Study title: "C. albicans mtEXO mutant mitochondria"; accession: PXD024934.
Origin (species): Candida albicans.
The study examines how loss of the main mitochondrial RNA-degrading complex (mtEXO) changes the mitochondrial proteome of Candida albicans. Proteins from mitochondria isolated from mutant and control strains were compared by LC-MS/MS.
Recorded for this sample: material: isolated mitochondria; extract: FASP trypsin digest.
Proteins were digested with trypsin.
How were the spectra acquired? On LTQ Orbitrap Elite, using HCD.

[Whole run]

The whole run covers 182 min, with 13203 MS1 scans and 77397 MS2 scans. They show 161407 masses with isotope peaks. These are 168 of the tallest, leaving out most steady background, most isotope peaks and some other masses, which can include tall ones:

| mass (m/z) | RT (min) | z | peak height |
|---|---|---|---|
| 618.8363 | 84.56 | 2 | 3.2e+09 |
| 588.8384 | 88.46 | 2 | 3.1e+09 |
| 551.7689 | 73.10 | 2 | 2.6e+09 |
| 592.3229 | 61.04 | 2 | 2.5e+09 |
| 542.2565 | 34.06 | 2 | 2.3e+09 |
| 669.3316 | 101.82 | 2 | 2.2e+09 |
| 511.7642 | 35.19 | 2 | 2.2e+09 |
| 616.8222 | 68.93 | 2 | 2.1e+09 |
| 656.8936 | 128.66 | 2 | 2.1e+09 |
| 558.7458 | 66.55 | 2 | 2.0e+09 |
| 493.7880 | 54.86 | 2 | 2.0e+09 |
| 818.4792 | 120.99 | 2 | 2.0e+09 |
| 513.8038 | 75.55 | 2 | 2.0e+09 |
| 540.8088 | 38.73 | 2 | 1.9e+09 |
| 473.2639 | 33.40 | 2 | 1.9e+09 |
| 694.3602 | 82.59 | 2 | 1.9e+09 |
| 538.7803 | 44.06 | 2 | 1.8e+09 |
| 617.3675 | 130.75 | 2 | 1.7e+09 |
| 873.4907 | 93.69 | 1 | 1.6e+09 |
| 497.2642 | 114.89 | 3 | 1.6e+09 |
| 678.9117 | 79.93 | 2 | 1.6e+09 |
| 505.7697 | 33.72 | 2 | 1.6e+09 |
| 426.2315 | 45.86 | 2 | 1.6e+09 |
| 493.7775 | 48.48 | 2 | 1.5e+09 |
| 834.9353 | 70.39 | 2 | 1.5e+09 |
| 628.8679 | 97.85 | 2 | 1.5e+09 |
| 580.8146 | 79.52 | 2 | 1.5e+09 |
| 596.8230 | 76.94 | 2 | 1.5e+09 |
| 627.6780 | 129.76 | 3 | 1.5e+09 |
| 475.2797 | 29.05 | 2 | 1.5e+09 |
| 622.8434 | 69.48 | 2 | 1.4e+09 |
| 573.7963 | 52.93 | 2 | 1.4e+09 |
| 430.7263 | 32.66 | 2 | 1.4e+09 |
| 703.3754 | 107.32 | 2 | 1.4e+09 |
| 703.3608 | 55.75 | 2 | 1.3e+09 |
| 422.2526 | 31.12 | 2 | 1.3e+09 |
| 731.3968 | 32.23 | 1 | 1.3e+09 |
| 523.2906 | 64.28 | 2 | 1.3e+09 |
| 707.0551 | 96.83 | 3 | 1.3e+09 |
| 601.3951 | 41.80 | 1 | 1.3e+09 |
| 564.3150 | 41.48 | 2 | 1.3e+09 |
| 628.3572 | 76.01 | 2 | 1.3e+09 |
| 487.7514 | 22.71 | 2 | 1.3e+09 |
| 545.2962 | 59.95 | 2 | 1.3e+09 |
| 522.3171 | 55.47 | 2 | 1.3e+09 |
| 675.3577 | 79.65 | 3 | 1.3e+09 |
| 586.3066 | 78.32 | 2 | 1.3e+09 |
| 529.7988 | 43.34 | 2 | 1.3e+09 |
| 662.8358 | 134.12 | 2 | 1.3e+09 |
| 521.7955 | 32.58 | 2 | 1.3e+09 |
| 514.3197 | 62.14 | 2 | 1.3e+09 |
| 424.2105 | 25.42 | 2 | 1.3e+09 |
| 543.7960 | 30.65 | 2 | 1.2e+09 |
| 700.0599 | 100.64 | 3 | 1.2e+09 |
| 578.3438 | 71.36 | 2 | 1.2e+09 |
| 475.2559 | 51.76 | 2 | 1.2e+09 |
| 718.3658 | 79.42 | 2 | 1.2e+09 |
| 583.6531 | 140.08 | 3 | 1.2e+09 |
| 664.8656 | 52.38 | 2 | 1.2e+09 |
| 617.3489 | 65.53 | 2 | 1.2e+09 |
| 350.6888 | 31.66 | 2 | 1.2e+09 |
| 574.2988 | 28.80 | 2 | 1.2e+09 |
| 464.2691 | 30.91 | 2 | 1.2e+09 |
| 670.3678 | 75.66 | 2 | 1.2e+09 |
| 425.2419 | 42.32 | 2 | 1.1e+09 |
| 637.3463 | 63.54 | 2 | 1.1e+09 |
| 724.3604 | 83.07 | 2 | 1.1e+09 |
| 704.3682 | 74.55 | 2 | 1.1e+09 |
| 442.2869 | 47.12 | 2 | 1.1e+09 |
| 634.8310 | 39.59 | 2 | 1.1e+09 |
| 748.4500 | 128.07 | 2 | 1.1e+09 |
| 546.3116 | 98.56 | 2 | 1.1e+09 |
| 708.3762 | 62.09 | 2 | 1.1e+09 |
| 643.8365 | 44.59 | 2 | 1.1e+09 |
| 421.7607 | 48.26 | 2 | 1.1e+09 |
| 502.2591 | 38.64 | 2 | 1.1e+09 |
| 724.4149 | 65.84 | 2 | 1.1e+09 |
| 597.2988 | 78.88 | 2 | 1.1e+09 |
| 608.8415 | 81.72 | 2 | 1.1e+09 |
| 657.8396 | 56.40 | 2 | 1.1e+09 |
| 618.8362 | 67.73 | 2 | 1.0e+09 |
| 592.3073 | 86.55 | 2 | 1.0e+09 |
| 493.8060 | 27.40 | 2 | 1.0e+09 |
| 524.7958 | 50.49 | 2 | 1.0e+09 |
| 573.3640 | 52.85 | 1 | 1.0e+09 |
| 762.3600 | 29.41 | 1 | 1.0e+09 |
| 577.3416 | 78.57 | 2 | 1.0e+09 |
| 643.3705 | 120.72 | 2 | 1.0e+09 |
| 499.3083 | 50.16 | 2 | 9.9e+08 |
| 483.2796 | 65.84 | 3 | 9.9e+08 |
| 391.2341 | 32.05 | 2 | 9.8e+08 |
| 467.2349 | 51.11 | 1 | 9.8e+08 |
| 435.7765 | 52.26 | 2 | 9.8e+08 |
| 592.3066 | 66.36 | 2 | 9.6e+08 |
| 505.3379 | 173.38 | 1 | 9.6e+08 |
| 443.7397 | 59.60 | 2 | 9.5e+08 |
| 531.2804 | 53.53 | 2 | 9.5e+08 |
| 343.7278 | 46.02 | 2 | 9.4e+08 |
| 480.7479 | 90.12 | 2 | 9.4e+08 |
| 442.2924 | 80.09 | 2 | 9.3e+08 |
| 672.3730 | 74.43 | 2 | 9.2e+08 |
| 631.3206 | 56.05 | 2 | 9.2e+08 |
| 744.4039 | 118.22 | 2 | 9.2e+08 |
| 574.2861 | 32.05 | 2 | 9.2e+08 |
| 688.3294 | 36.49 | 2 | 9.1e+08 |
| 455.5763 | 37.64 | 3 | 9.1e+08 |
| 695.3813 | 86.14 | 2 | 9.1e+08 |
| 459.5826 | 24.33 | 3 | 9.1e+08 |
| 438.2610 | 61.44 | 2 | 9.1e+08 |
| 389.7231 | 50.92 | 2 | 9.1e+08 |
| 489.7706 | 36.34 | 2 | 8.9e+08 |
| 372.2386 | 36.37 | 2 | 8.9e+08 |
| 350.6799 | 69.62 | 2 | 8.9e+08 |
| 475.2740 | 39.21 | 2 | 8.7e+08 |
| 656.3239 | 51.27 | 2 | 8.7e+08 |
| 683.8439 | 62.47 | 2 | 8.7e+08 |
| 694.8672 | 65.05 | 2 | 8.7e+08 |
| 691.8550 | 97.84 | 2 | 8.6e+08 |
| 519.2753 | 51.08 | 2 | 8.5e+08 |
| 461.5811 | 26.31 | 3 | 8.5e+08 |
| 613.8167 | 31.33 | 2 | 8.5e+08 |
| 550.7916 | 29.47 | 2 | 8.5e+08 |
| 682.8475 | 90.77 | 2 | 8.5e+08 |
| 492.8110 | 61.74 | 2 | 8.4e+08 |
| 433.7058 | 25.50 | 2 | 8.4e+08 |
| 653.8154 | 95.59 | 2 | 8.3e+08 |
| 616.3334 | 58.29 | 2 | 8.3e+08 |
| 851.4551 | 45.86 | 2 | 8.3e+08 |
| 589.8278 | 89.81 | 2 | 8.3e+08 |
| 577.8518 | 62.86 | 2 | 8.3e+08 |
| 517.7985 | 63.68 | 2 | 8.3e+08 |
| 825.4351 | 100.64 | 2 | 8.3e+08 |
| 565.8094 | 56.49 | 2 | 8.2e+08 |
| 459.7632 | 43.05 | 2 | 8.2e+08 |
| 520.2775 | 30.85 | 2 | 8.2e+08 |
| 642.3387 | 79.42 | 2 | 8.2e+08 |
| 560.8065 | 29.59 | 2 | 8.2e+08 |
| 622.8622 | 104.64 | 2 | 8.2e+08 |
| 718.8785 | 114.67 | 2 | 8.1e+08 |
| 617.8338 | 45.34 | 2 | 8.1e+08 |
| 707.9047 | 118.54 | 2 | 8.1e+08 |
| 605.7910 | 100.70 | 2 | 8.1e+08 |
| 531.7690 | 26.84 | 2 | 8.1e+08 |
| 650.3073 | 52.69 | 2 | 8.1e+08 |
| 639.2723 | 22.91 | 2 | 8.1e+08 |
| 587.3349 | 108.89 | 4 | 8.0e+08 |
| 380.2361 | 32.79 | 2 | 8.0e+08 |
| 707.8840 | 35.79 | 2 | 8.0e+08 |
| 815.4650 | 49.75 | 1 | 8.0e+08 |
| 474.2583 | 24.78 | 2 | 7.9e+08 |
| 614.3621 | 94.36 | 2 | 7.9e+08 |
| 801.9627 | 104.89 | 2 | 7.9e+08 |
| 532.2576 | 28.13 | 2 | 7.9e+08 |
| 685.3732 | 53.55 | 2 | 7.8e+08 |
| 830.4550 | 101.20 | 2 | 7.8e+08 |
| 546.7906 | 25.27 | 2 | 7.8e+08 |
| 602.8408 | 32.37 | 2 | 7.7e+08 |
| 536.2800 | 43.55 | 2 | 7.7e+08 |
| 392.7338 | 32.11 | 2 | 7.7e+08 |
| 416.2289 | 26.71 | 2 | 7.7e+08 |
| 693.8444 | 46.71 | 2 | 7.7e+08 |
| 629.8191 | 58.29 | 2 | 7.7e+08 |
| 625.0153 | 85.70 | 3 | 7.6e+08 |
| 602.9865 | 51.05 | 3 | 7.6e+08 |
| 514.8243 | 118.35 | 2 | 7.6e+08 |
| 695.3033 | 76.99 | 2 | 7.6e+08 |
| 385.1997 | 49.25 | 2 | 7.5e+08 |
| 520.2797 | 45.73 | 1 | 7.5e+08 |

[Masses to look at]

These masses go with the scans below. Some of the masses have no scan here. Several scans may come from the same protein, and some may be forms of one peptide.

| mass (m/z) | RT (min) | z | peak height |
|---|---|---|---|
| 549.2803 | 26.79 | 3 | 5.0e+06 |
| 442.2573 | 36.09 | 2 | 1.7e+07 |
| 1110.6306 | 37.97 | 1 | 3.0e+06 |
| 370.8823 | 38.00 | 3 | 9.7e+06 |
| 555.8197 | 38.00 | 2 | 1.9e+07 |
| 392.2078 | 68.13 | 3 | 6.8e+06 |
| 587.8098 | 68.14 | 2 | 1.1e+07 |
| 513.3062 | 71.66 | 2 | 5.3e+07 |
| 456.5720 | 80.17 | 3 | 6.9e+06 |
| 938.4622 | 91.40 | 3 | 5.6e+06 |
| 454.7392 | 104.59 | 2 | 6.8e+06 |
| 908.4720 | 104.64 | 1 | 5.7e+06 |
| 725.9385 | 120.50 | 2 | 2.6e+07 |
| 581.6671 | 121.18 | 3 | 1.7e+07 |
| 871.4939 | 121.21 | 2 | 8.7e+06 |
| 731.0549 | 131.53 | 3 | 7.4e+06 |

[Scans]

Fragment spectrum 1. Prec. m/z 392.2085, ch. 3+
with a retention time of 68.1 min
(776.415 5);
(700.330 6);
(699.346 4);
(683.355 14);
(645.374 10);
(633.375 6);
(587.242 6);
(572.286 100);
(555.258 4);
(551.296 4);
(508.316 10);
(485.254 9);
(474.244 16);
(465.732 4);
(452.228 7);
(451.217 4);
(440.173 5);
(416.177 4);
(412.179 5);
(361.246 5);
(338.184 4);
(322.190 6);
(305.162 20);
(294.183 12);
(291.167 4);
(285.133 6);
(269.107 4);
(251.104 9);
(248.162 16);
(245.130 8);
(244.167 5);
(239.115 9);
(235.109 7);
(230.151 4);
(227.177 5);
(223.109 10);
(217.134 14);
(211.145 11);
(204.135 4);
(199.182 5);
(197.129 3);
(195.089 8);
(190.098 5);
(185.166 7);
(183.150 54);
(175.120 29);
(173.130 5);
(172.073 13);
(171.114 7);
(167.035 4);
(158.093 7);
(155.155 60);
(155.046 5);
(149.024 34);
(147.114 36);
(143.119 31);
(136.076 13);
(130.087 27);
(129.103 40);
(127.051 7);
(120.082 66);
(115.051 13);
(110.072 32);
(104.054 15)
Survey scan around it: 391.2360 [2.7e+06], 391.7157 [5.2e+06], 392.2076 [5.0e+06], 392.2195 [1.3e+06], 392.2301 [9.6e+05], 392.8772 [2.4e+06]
Assignment: GGLGNMHFLTK, probability 99%
Fragment matches:
immonium F	120.08
y1-H2O	129.10
y1	147.11
immonium H	110.07
y1-NH3	130.09
y8 2+	474.24
y2	248.16
immonium M	104.05
b2	115.05
y5	645.37
y4	508.32
int GNMH	440.17
y3	361.25
y6	776.42
y8-NH3 2+	465.73
y2-H2O	230.15
int MHF	416.18

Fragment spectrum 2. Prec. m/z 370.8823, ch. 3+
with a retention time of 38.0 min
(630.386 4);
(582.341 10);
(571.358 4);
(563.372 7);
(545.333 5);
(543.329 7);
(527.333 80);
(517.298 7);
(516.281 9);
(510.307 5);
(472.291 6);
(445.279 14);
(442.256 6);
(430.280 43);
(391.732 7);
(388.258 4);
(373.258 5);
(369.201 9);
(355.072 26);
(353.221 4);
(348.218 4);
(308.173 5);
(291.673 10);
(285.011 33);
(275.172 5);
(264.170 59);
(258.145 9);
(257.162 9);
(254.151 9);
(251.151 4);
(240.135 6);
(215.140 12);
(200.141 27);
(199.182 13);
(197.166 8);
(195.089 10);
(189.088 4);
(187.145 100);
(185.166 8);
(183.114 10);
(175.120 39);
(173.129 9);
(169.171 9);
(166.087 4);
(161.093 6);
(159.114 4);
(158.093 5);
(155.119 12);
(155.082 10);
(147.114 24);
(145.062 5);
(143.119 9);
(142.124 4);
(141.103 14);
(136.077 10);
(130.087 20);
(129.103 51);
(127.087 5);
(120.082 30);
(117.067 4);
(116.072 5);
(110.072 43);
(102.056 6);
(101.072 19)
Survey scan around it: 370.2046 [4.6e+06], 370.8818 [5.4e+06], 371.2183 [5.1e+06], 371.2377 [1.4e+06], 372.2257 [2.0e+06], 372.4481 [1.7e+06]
Assignment: NITSLHGLQK, probability 99%
Fragment matches:
y1-H2O	129.10
immonium H	110.07
a2	200.14
y1	147.11
y1-NH3	130.09
immonium Q	101.07
y4	445.28
y5 2+	291.67
y5	582.34
y2-H2O	257.16
y2-NH3	258.15
y7 2+	391.73
y8 2+	442.26
y2	275.17
y6 2+	348.22
y3	388.26

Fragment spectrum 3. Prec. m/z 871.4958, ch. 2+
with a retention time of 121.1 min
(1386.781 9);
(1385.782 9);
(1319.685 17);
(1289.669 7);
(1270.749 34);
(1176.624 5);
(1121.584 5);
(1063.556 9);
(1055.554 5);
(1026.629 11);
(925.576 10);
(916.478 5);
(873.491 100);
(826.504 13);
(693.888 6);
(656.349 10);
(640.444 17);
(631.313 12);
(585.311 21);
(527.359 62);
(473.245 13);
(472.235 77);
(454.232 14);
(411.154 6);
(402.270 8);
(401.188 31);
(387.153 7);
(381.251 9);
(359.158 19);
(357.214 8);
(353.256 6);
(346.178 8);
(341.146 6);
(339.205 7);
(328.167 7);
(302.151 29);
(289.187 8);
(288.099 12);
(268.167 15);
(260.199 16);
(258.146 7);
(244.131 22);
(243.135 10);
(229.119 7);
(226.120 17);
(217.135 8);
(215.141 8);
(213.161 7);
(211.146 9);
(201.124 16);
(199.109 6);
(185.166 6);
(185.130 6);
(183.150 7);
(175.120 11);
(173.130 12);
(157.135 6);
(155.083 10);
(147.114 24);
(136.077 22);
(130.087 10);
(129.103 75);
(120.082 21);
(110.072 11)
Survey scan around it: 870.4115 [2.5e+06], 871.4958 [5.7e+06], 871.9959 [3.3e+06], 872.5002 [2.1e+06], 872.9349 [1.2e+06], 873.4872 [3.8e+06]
Assignment: IDKDPFTVADIPGIIK, probability 99%
Fragment matches:
y1-H2O	129.10
y5	527.36
y12	1270.75
y1	147.11
immonium F	120.08
int DKD	359.16
y6	640.44
a2	201.12
y2	260.20
int IPG	268.17
b4-H2O	454.23
y8	826.50
int PFTVAD	631.31
y10	1026.63
y9	925.58
y1-NH3	130.09
y13 13C	1386.78
y13	1385.78
int IPGI	381.25
b3	357.21
int PFT	346.18
b2	229.12
int PFT-H2O	328.17
b3-H2O	339.21
b8	916.48

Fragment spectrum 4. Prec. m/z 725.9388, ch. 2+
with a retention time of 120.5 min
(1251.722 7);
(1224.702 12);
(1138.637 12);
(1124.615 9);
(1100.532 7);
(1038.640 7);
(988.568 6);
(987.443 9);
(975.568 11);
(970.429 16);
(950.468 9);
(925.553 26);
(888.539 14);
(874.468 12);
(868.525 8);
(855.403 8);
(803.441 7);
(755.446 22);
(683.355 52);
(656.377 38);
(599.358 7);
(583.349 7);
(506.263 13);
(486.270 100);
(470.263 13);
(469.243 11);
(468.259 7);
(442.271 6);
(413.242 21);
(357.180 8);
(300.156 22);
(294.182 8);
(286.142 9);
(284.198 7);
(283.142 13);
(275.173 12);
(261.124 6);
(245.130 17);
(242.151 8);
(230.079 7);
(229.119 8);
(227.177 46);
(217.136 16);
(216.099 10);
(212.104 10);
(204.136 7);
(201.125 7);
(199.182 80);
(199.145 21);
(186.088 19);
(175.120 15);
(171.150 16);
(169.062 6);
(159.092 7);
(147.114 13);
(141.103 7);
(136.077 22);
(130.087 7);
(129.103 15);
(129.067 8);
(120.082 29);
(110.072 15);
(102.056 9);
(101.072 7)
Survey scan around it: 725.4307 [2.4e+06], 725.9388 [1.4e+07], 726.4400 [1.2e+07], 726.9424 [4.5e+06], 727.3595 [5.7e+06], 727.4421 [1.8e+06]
Assignment: LIADLGLVGLPNAGK, probability 99%
Fragment matches:
y5	486.27
a2	199.18
b2	227.18
y7	656.38
y10	925.55
y8	755.45
int IAD	300.16
b4	413.24
int NA	186.09
y1-H2O	129.10
int PNA	283.14
y1	147.11
y13	1224.70
y3	275.17
y5-NH3	469.24
int PN	212.10
int DLG	286.14
int AG	129.07
y9	868.53
int DL	229.12
int ADLG	357.18
y6	599.36
y11	1038.64
y2	204.14
int AG-CO	101.07
b6	583.35
int DL-CO	201.13
int LGL	284.20
y1-NH3	130.09

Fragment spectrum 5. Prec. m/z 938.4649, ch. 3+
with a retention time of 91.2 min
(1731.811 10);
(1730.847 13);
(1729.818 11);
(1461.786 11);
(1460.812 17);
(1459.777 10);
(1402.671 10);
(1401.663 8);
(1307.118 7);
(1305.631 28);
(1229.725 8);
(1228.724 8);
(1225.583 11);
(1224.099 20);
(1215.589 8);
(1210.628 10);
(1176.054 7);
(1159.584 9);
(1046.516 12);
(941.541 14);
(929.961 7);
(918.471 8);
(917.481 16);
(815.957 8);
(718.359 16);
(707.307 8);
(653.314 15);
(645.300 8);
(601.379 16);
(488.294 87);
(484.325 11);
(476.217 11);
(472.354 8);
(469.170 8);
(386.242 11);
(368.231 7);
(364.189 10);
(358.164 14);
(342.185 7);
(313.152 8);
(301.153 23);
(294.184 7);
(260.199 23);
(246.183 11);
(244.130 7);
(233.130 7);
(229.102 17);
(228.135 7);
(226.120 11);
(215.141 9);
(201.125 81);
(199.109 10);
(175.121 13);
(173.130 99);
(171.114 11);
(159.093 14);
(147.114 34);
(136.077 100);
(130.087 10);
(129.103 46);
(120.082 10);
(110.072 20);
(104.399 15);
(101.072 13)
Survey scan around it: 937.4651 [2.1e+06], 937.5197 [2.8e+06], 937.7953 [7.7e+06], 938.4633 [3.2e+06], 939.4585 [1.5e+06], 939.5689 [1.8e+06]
Assignment: TVYPTNYNKPQDETLENSDIPMIK at M+3, probability 90%
Fragment matches:
immonium Y	136.08
a2	173.13
y4	488.29
b2	201.13
y1-H2O	129.10
y1	147.11
y22 2+	1305.63
y2	260.20
y21 2+	1224.10
int PM	229.10
y8	917.48
y5	601.38
int PTNYNK	718.36
immonium Q	101.07
y9	1046.52
int PT-CO	171.11
int YPTN	476.22
int PQ	226.12
y1-NH3	130.09
b3	364.19
int PT	199.11
int TL	215.14
int PTN	313.15
y21-NH3 2+	1215.59
int IPM	342.19

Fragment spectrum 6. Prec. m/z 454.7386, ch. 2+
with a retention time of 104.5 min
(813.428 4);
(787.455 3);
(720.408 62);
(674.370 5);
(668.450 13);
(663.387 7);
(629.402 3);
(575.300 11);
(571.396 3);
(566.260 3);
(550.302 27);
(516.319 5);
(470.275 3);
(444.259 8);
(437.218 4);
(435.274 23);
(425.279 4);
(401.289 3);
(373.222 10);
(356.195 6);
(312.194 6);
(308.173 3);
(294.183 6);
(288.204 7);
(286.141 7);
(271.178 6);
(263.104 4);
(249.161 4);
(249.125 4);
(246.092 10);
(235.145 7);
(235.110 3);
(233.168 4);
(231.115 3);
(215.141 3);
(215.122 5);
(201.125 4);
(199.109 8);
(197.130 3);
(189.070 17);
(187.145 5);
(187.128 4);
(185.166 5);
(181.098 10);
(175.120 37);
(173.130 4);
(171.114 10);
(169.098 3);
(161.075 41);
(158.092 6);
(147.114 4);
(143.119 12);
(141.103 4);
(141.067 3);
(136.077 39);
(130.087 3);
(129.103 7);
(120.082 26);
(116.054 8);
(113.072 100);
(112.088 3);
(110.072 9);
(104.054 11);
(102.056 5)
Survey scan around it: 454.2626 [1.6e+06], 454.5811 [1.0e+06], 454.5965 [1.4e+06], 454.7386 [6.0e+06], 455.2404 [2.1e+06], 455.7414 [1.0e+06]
Assignment: GMGLDFLR, probability 99%
Fragment matches:
y6	720.41
a2	161.08
y1	175.12
y4	550.30
immonium F	120.08
y3	435.27
b2	189.07
int GL-CO	143.12
immonium M	104.05
b3	246.09
int GL	171.11
int GLD	286.14
y5	663.39
y2	288.20
y2-NH3	271.18
y1-NH3	158.09
int DF	263.10
int DF-CO	235.11
immonium R-NH3	112.09

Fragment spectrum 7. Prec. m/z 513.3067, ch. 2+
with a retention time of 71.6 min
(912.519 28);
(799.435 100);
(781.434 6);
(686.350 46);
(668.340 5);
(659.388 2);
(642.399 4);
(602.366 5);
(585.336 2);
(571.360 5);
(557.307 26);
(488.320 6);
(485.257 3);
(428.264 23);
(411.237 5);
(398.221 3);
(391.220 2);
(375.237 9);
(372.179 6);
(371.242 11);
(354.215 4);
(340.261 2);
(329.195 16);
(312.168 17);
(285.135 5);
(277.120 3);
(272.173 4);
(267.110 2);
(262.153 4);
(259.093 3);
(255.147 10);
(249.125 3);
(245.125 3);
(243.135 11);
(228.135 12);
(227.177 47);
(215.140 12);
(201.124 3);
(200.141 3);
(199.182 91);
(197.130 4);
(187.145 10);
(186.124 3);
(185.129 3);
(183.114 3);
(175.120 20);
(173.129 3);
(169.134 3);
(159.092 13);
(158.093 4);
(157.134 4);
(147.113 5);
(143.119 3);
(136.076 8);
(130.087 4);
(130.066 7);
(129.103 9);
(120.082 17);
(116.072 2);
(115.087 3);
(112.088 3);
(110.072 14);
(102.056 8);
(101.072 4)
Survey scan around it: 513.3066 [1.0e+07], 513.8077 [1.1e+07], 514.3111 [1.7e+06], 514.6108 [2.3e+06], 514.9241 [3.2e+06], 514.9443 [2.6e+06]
Assignment: ILLEEVGPR, probability 99%
Fragment matches:
y7	799.44
a2	199.18
b2	227.18
y6	686.35
y8	912.52
y5	557.31
y4	428.26
y1	175.12
y3-NH3	312.17
y3	329.20
int LE-CO	215.14
int LE	243.14
y2-NH3	255.15
immonium E	102.06
int LEE	372.18
y4-NH3	411.24
y6-H2O	668.34
y1-NH3	158.09
y2	272.17
immonium R-NH3	112.09
int EE	259.09
y7-H2O 2+	391.22
b3	340.26

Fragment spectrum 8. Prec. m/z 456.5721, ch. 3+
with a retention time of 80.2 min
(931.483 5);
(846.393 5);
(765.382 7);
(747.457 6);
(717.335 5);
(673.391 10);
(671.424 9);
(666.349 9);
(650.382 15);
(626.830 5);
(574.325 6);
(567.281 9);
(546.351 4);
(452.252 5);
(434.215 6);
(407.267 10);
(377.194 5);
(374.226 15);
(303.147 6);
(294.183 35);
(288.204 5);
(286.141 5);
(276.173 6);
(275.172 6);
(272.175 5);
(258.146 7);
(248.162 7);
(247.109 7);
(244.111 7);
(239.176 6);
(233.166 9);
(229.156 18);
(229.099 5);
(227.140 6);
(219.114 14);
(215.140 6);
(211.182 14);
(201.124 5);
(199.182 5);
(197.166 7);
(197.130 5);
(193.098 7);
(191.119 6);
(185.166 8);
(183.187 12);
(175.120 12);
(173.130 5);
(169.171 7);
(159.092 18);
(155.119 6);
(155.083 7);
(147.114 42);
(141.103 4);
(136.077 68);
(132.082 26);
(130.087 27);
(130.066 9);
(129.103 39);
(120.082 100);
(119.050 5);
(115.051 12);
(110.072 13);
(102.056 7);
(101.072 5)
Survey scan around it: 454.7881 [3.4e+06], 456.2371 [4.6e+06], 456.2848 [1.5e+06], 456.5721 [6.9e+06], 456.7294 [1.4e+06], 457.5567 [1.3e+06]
Assignment: GGYRPGEGWIFK at M+1, probability 99%
Fragment matches:
immonium F	120.08
immonium Y	136.08
y1	147.11
y1-H2O	129.10
y2	294.18
y1-NH3	130.09
immonium W	159.09
b2	115.05
y3	407.27
immonium E	102.06
int PG	155.08
int GW	244.11
b4	434.22
y2-H2O	276.17
b7	717.34
int GYR	377.19
y10 2+	626.83

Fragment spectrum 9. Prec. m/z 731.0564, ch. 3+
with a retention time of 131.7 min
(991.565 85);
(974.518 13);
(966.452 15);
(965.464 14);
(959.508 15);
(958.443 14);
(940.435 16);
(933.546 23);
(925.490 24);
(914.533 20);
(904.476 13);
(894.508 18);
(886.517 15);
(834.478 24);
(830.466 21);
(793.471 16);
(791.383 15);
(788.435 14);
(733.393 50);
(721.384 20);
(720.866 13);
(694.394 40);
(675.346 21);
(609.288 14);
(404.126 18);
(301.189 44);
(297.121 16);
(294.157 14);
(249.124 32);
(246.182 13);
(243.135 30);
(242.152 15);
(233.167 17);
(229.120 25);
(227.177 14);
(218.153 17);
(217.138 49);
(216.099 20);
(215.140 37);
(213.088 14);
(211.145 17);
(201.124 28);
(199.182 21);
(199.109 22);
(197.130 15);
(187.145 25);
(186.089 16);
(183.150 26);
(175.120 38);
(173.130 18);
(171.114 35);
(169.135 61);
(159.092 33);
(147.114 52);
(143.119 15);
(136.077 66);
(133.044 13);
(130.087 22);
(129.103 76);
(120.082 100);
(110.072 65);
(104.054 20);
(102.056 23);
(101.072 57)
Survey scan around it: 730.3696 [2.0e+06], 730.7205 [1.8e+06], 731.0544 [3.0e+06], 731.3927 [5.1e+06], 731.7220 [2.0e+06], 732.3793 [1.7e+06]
Assignment: VGHWEFTTLQPTVGTIFTR at M+1, probability 90%
Fragment matches:
immonium F	120.08
y9	991.57
a2	129.10
immonium H	110.07
immonium Q	101.07
y6	694.39
y1	175.12
immonium W	159.09
immonium E	102.06
y8	894.51
y7	793.47
b8-H2O	940.44
b5	609.29
b3	294.16
b8	958.44
y9-NH3	974.52

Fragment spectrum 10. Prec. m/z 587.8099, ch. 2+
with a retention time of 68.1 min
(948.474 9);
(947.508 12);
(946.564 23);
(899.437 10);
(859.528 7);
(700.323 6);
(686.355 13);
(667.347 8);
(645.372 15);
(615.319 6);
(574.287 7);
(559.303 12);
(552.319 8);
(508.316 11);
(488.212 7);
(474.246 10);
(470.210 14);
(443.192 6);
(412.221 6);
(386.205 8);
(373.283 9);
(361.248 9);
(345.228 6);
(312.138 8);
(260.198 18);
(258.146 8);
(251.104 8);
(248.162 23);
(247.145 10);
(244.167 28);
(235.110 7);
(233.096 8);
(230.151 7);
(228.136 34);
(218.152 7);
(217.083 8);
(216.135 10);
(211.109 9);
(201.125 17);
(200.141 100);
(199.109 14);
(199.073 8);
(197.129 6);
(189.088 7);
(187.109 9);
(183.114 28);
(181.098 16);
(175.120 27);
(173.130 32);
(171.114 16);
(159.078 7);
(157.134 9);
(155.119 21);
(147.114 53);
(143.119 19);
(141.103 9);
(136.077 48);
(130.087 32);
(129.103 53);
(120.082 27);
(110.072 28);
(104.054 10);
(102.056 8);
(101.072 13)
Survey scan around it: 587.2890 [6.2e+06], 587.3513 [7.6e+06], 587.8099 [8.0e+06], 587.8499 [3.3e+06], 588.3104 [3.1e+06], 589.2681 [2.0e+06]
The same neutral mass as scan 1, in a different charge state and at about the same time. Shared peaks include that scan's y1, y2, y3, y4, y5 and y8 2+.
Assignment: GGLGNMHFLTK, probability 99%
Fragment matches:
a3	200.14
y1	147.11
y1-H2O	129.10
b3	228.14
y1-NH3	130.09
immonium H	110.07
immonium F	120.08
y2	248.16
y5	645.37
y10 2+	559.30
y4	508.32
immonium M	104.05
y8 2+	474.25
y3	361.25
y2-H2O	230.15

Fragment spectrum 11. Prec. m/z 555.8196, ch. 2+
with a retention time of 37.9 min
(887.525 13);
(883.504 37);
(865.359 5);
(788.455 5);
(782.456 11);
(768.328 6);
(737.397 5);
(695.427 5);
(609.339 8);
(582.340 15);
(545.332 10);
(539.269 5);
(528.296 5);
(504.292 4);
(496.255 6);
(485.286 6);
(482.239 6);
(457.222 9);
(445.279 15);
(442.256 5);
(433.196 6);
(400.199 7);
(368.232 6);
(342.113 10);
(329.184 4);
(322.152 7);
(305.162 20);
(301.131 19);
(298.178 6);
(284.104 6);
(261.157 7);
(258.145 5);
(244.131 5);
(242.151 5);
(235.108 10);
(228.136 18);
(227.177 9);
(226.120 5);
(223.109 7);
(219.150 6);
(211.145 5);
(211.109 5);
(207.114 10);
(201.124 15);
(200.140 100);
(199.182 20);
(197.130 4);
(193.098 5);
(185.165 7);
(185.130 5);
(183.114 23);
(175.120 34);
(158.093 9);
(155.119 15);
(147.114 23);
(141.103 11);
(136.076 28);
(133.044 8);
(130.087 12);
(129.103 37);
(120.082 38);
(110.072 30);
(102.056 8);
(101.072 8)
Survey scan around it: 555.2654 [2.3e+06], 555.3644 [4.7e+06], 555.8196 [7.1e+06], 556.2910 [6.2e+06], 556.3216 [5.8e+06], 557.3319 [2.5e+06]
The same neutral mass as scan 2, at another charge and at about the same time. Shared peaks include that scan's y1, y4, y5 and y8 2+.
Assignment: NITSLHGLQK, probability 99%
Fragment matches:
a2	200.14
y1-H2O	129.10
y8	883.50
immonium H	110.07
y1	147.11
b2	228.14
y5	582.34
y4	445.28
y1-NH3	130.09
y7	782.46
immonium Q	101.07
y2-NH3	258.15
b2-NH3	211.11
y6	695.43
y8 2+	442.26
b3	329.18

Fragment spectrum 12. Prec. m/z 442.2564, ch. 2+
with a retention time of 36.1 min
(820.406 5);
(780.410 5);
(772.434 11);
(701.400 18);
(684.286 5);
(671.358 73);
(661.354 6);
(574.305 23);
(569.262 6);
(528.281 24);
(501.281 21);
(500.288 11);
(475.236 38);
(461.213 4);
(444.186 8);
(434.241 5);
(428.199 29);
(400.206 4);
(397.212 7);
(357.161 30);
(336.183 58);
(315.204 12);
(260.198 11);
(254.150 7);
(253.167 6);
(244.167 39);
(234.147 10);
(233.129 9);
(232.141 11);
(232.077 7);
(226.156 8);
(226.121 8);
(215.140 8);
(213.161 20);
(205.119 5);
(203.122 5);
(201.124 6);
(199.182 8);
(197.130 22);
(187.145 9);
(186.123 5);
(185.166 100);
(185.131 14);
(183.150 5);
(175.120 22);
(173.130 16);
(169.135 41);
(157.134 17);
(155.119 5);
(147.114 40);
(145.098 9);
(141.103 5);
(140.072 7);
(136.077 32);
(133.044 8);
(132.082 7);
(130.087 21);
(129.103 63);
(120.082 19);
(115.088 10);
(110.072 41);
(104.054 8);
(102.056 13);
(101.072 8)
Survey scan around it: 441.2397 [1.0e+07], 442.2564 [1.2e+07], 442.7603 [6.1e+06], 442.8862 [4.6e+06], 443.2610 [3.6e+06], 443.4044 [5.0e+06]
Assignment: IVPVC[+57.0215]APK, probability 90%
Fragment matches:
a2	185.17
y6	671.36
y1-H2O	129.10
y6 2+	336.18
y1	147.11
y2	244.17
y4	475.24
int PVC[+57.0215]	357.16
int PVC[+57.0215]A	428.20
y5	574.31
y1-NH3	130.09
b2	213.16
y3	315.20
immonium C(cam)	133.04
y2-H2O	226.16

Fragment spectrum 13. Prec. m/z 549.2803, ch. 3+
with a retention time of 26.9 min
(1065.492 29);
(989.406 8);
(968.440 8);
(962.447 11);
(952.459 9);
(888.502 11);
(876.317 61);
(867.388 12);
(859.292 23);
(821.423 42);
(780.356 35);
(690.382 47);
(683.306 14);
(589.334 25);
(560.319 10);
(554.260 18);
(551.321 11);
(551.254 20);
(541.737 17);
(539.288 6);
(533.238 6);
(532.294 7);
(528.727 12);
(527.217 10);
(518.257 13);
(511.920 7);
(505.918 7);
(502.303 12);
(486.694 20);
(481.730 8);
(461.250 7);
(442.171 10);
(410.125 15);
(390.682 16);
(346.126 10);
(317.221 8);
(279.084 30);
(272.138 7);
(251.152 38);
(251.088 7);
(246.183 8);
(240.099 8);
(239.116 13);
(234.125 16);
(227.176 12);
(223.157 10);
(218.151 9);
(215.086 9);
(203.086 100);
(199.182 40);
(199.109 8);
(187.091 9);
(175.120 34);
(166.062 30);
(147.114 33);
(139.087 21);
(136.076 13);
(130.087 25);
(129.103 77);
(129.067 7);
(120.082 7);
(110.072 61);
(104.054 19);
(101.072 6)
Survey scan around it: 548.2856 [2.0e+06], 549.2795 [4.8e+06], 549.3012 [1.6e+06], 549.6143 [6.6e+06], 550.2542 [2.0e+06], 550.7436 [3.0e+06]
Assignment: IHTTKPTSPESYER, probability 99%
Fragment matches:
immonium H	110.07
b2	251.15
y6	780.36
y1	175.12
y9	1065.49
y4	554.26
y6 2+	390.68
y5	683.31
immonium Y	136.08
y7	867.39
a2	223.16
y8	968.44
Probable second peptide in the scan: M[+15.9949]MMTSGQAVK/2 at m/z 550.25, with y1 147.11, y2 246.18, b2 279.08, y3 317.22, b3 410.13, y5 502.30, y6 589.33, y7 690.38, y8 821.42, y9 952.46

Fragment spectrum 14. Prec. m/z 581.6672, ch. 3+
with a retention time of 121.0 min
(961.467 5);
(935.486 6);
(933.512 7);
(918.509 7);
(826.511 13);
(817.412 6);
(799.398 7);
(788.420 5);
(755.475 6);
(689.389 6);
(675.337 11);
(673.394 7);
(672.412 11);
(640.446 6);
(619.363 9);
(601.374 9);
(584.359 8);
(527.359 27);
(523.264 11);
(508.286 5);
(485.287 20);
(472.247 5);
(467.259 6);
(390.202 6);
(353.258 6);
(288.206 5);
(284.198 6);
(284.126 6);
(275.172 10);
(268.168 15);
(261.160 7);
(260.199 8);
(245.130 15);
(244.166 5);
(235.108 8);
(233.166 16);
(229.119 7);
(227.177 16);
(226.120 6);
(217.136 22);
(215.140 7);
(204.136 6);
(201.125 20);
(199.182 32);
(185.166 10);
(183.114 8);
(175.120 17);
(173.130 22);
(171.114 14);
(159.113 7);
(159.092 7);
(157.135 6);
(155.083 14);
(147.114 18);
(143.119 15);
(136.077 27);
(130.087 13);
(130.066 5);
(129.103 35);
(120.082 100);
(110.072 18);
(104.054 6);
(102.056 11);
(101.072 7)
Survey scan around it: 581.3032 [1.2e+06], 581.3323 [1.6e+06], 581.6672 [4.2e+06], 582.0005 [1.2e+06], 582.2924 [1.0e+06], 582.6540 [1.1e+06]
Assignment: IDKDPFTVADIPGIIK at M+1, probability 99%
Fragment matches:
immonium F	120.08
y1-H2O	129.10
y5	527.36
a2	201.13
y1	147.11
int IPG	268.17
y8	826.51
y1-NH3	130.09
y2	260.20
b2	229.12
b7-H2O	799.40
y7	755.48
y6	640.45
b7	817.41
int GII	284.20
b4	472.25

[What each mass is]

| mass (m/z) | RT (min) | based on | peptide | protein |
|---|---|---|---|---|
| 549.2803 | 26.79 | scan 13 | IHTTKPTSPESYER | MTG2 |
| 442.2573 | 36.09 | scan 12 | IVPVC[+57.0215]APK | MTG2 |
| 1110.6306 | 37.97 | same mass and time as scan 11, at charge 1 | NITSLHGLQK | MTG2 |
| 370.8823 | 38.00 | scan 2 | NITSLHGLQK | MTG2 |
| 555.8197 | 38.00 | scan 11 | NITSLHGLQK | MTG2 |
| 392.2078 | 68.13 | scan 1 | GGLGNMHFLTK | MTG2 |
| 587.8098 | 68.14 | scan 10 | GGLGNMHFLTK | MTG2 |
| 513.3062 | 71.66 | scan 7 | ILLEEVGPR | MTG2 |
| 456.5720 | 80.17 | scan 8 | GGYRPGEGWIFK at M+1 | MTG2 |
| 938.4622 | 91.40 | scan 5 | TVYPTNYNKPQDETLENSDIPMIK at M+3 | MTG2 |
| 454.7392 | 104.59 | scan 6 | GMGLDFLR | MTG2 |
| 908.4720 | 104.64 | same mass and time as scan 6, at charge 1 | GMGLDFLR | MTG2 |
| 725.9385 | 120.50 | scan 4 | LIADLGLVGLPNAGK | MTG2 |
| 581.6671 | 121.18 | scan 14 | IDKDPFTVADIPGIIK at M+1 | MTG2 |
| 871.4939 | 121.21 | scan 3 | IDKDPFTVADIPGIIK | MTG2 |
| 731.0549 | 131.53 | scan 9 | VGHWEFTTLQPTVGTIFTR at M+1 | MTG2 |

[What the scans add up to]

- Scans 1, 2, 3, 4, 5, 6, 7, 8, 9, 10, 11, 12, 13 and 14: 11 peptides of GTPase (MTG2, Q59PR1). These scans cover residues 42-79, 183-192, 266-277, 337-347, 372-386, 400-434, 441-448, 473-481 and 520-527 of its 548 residues.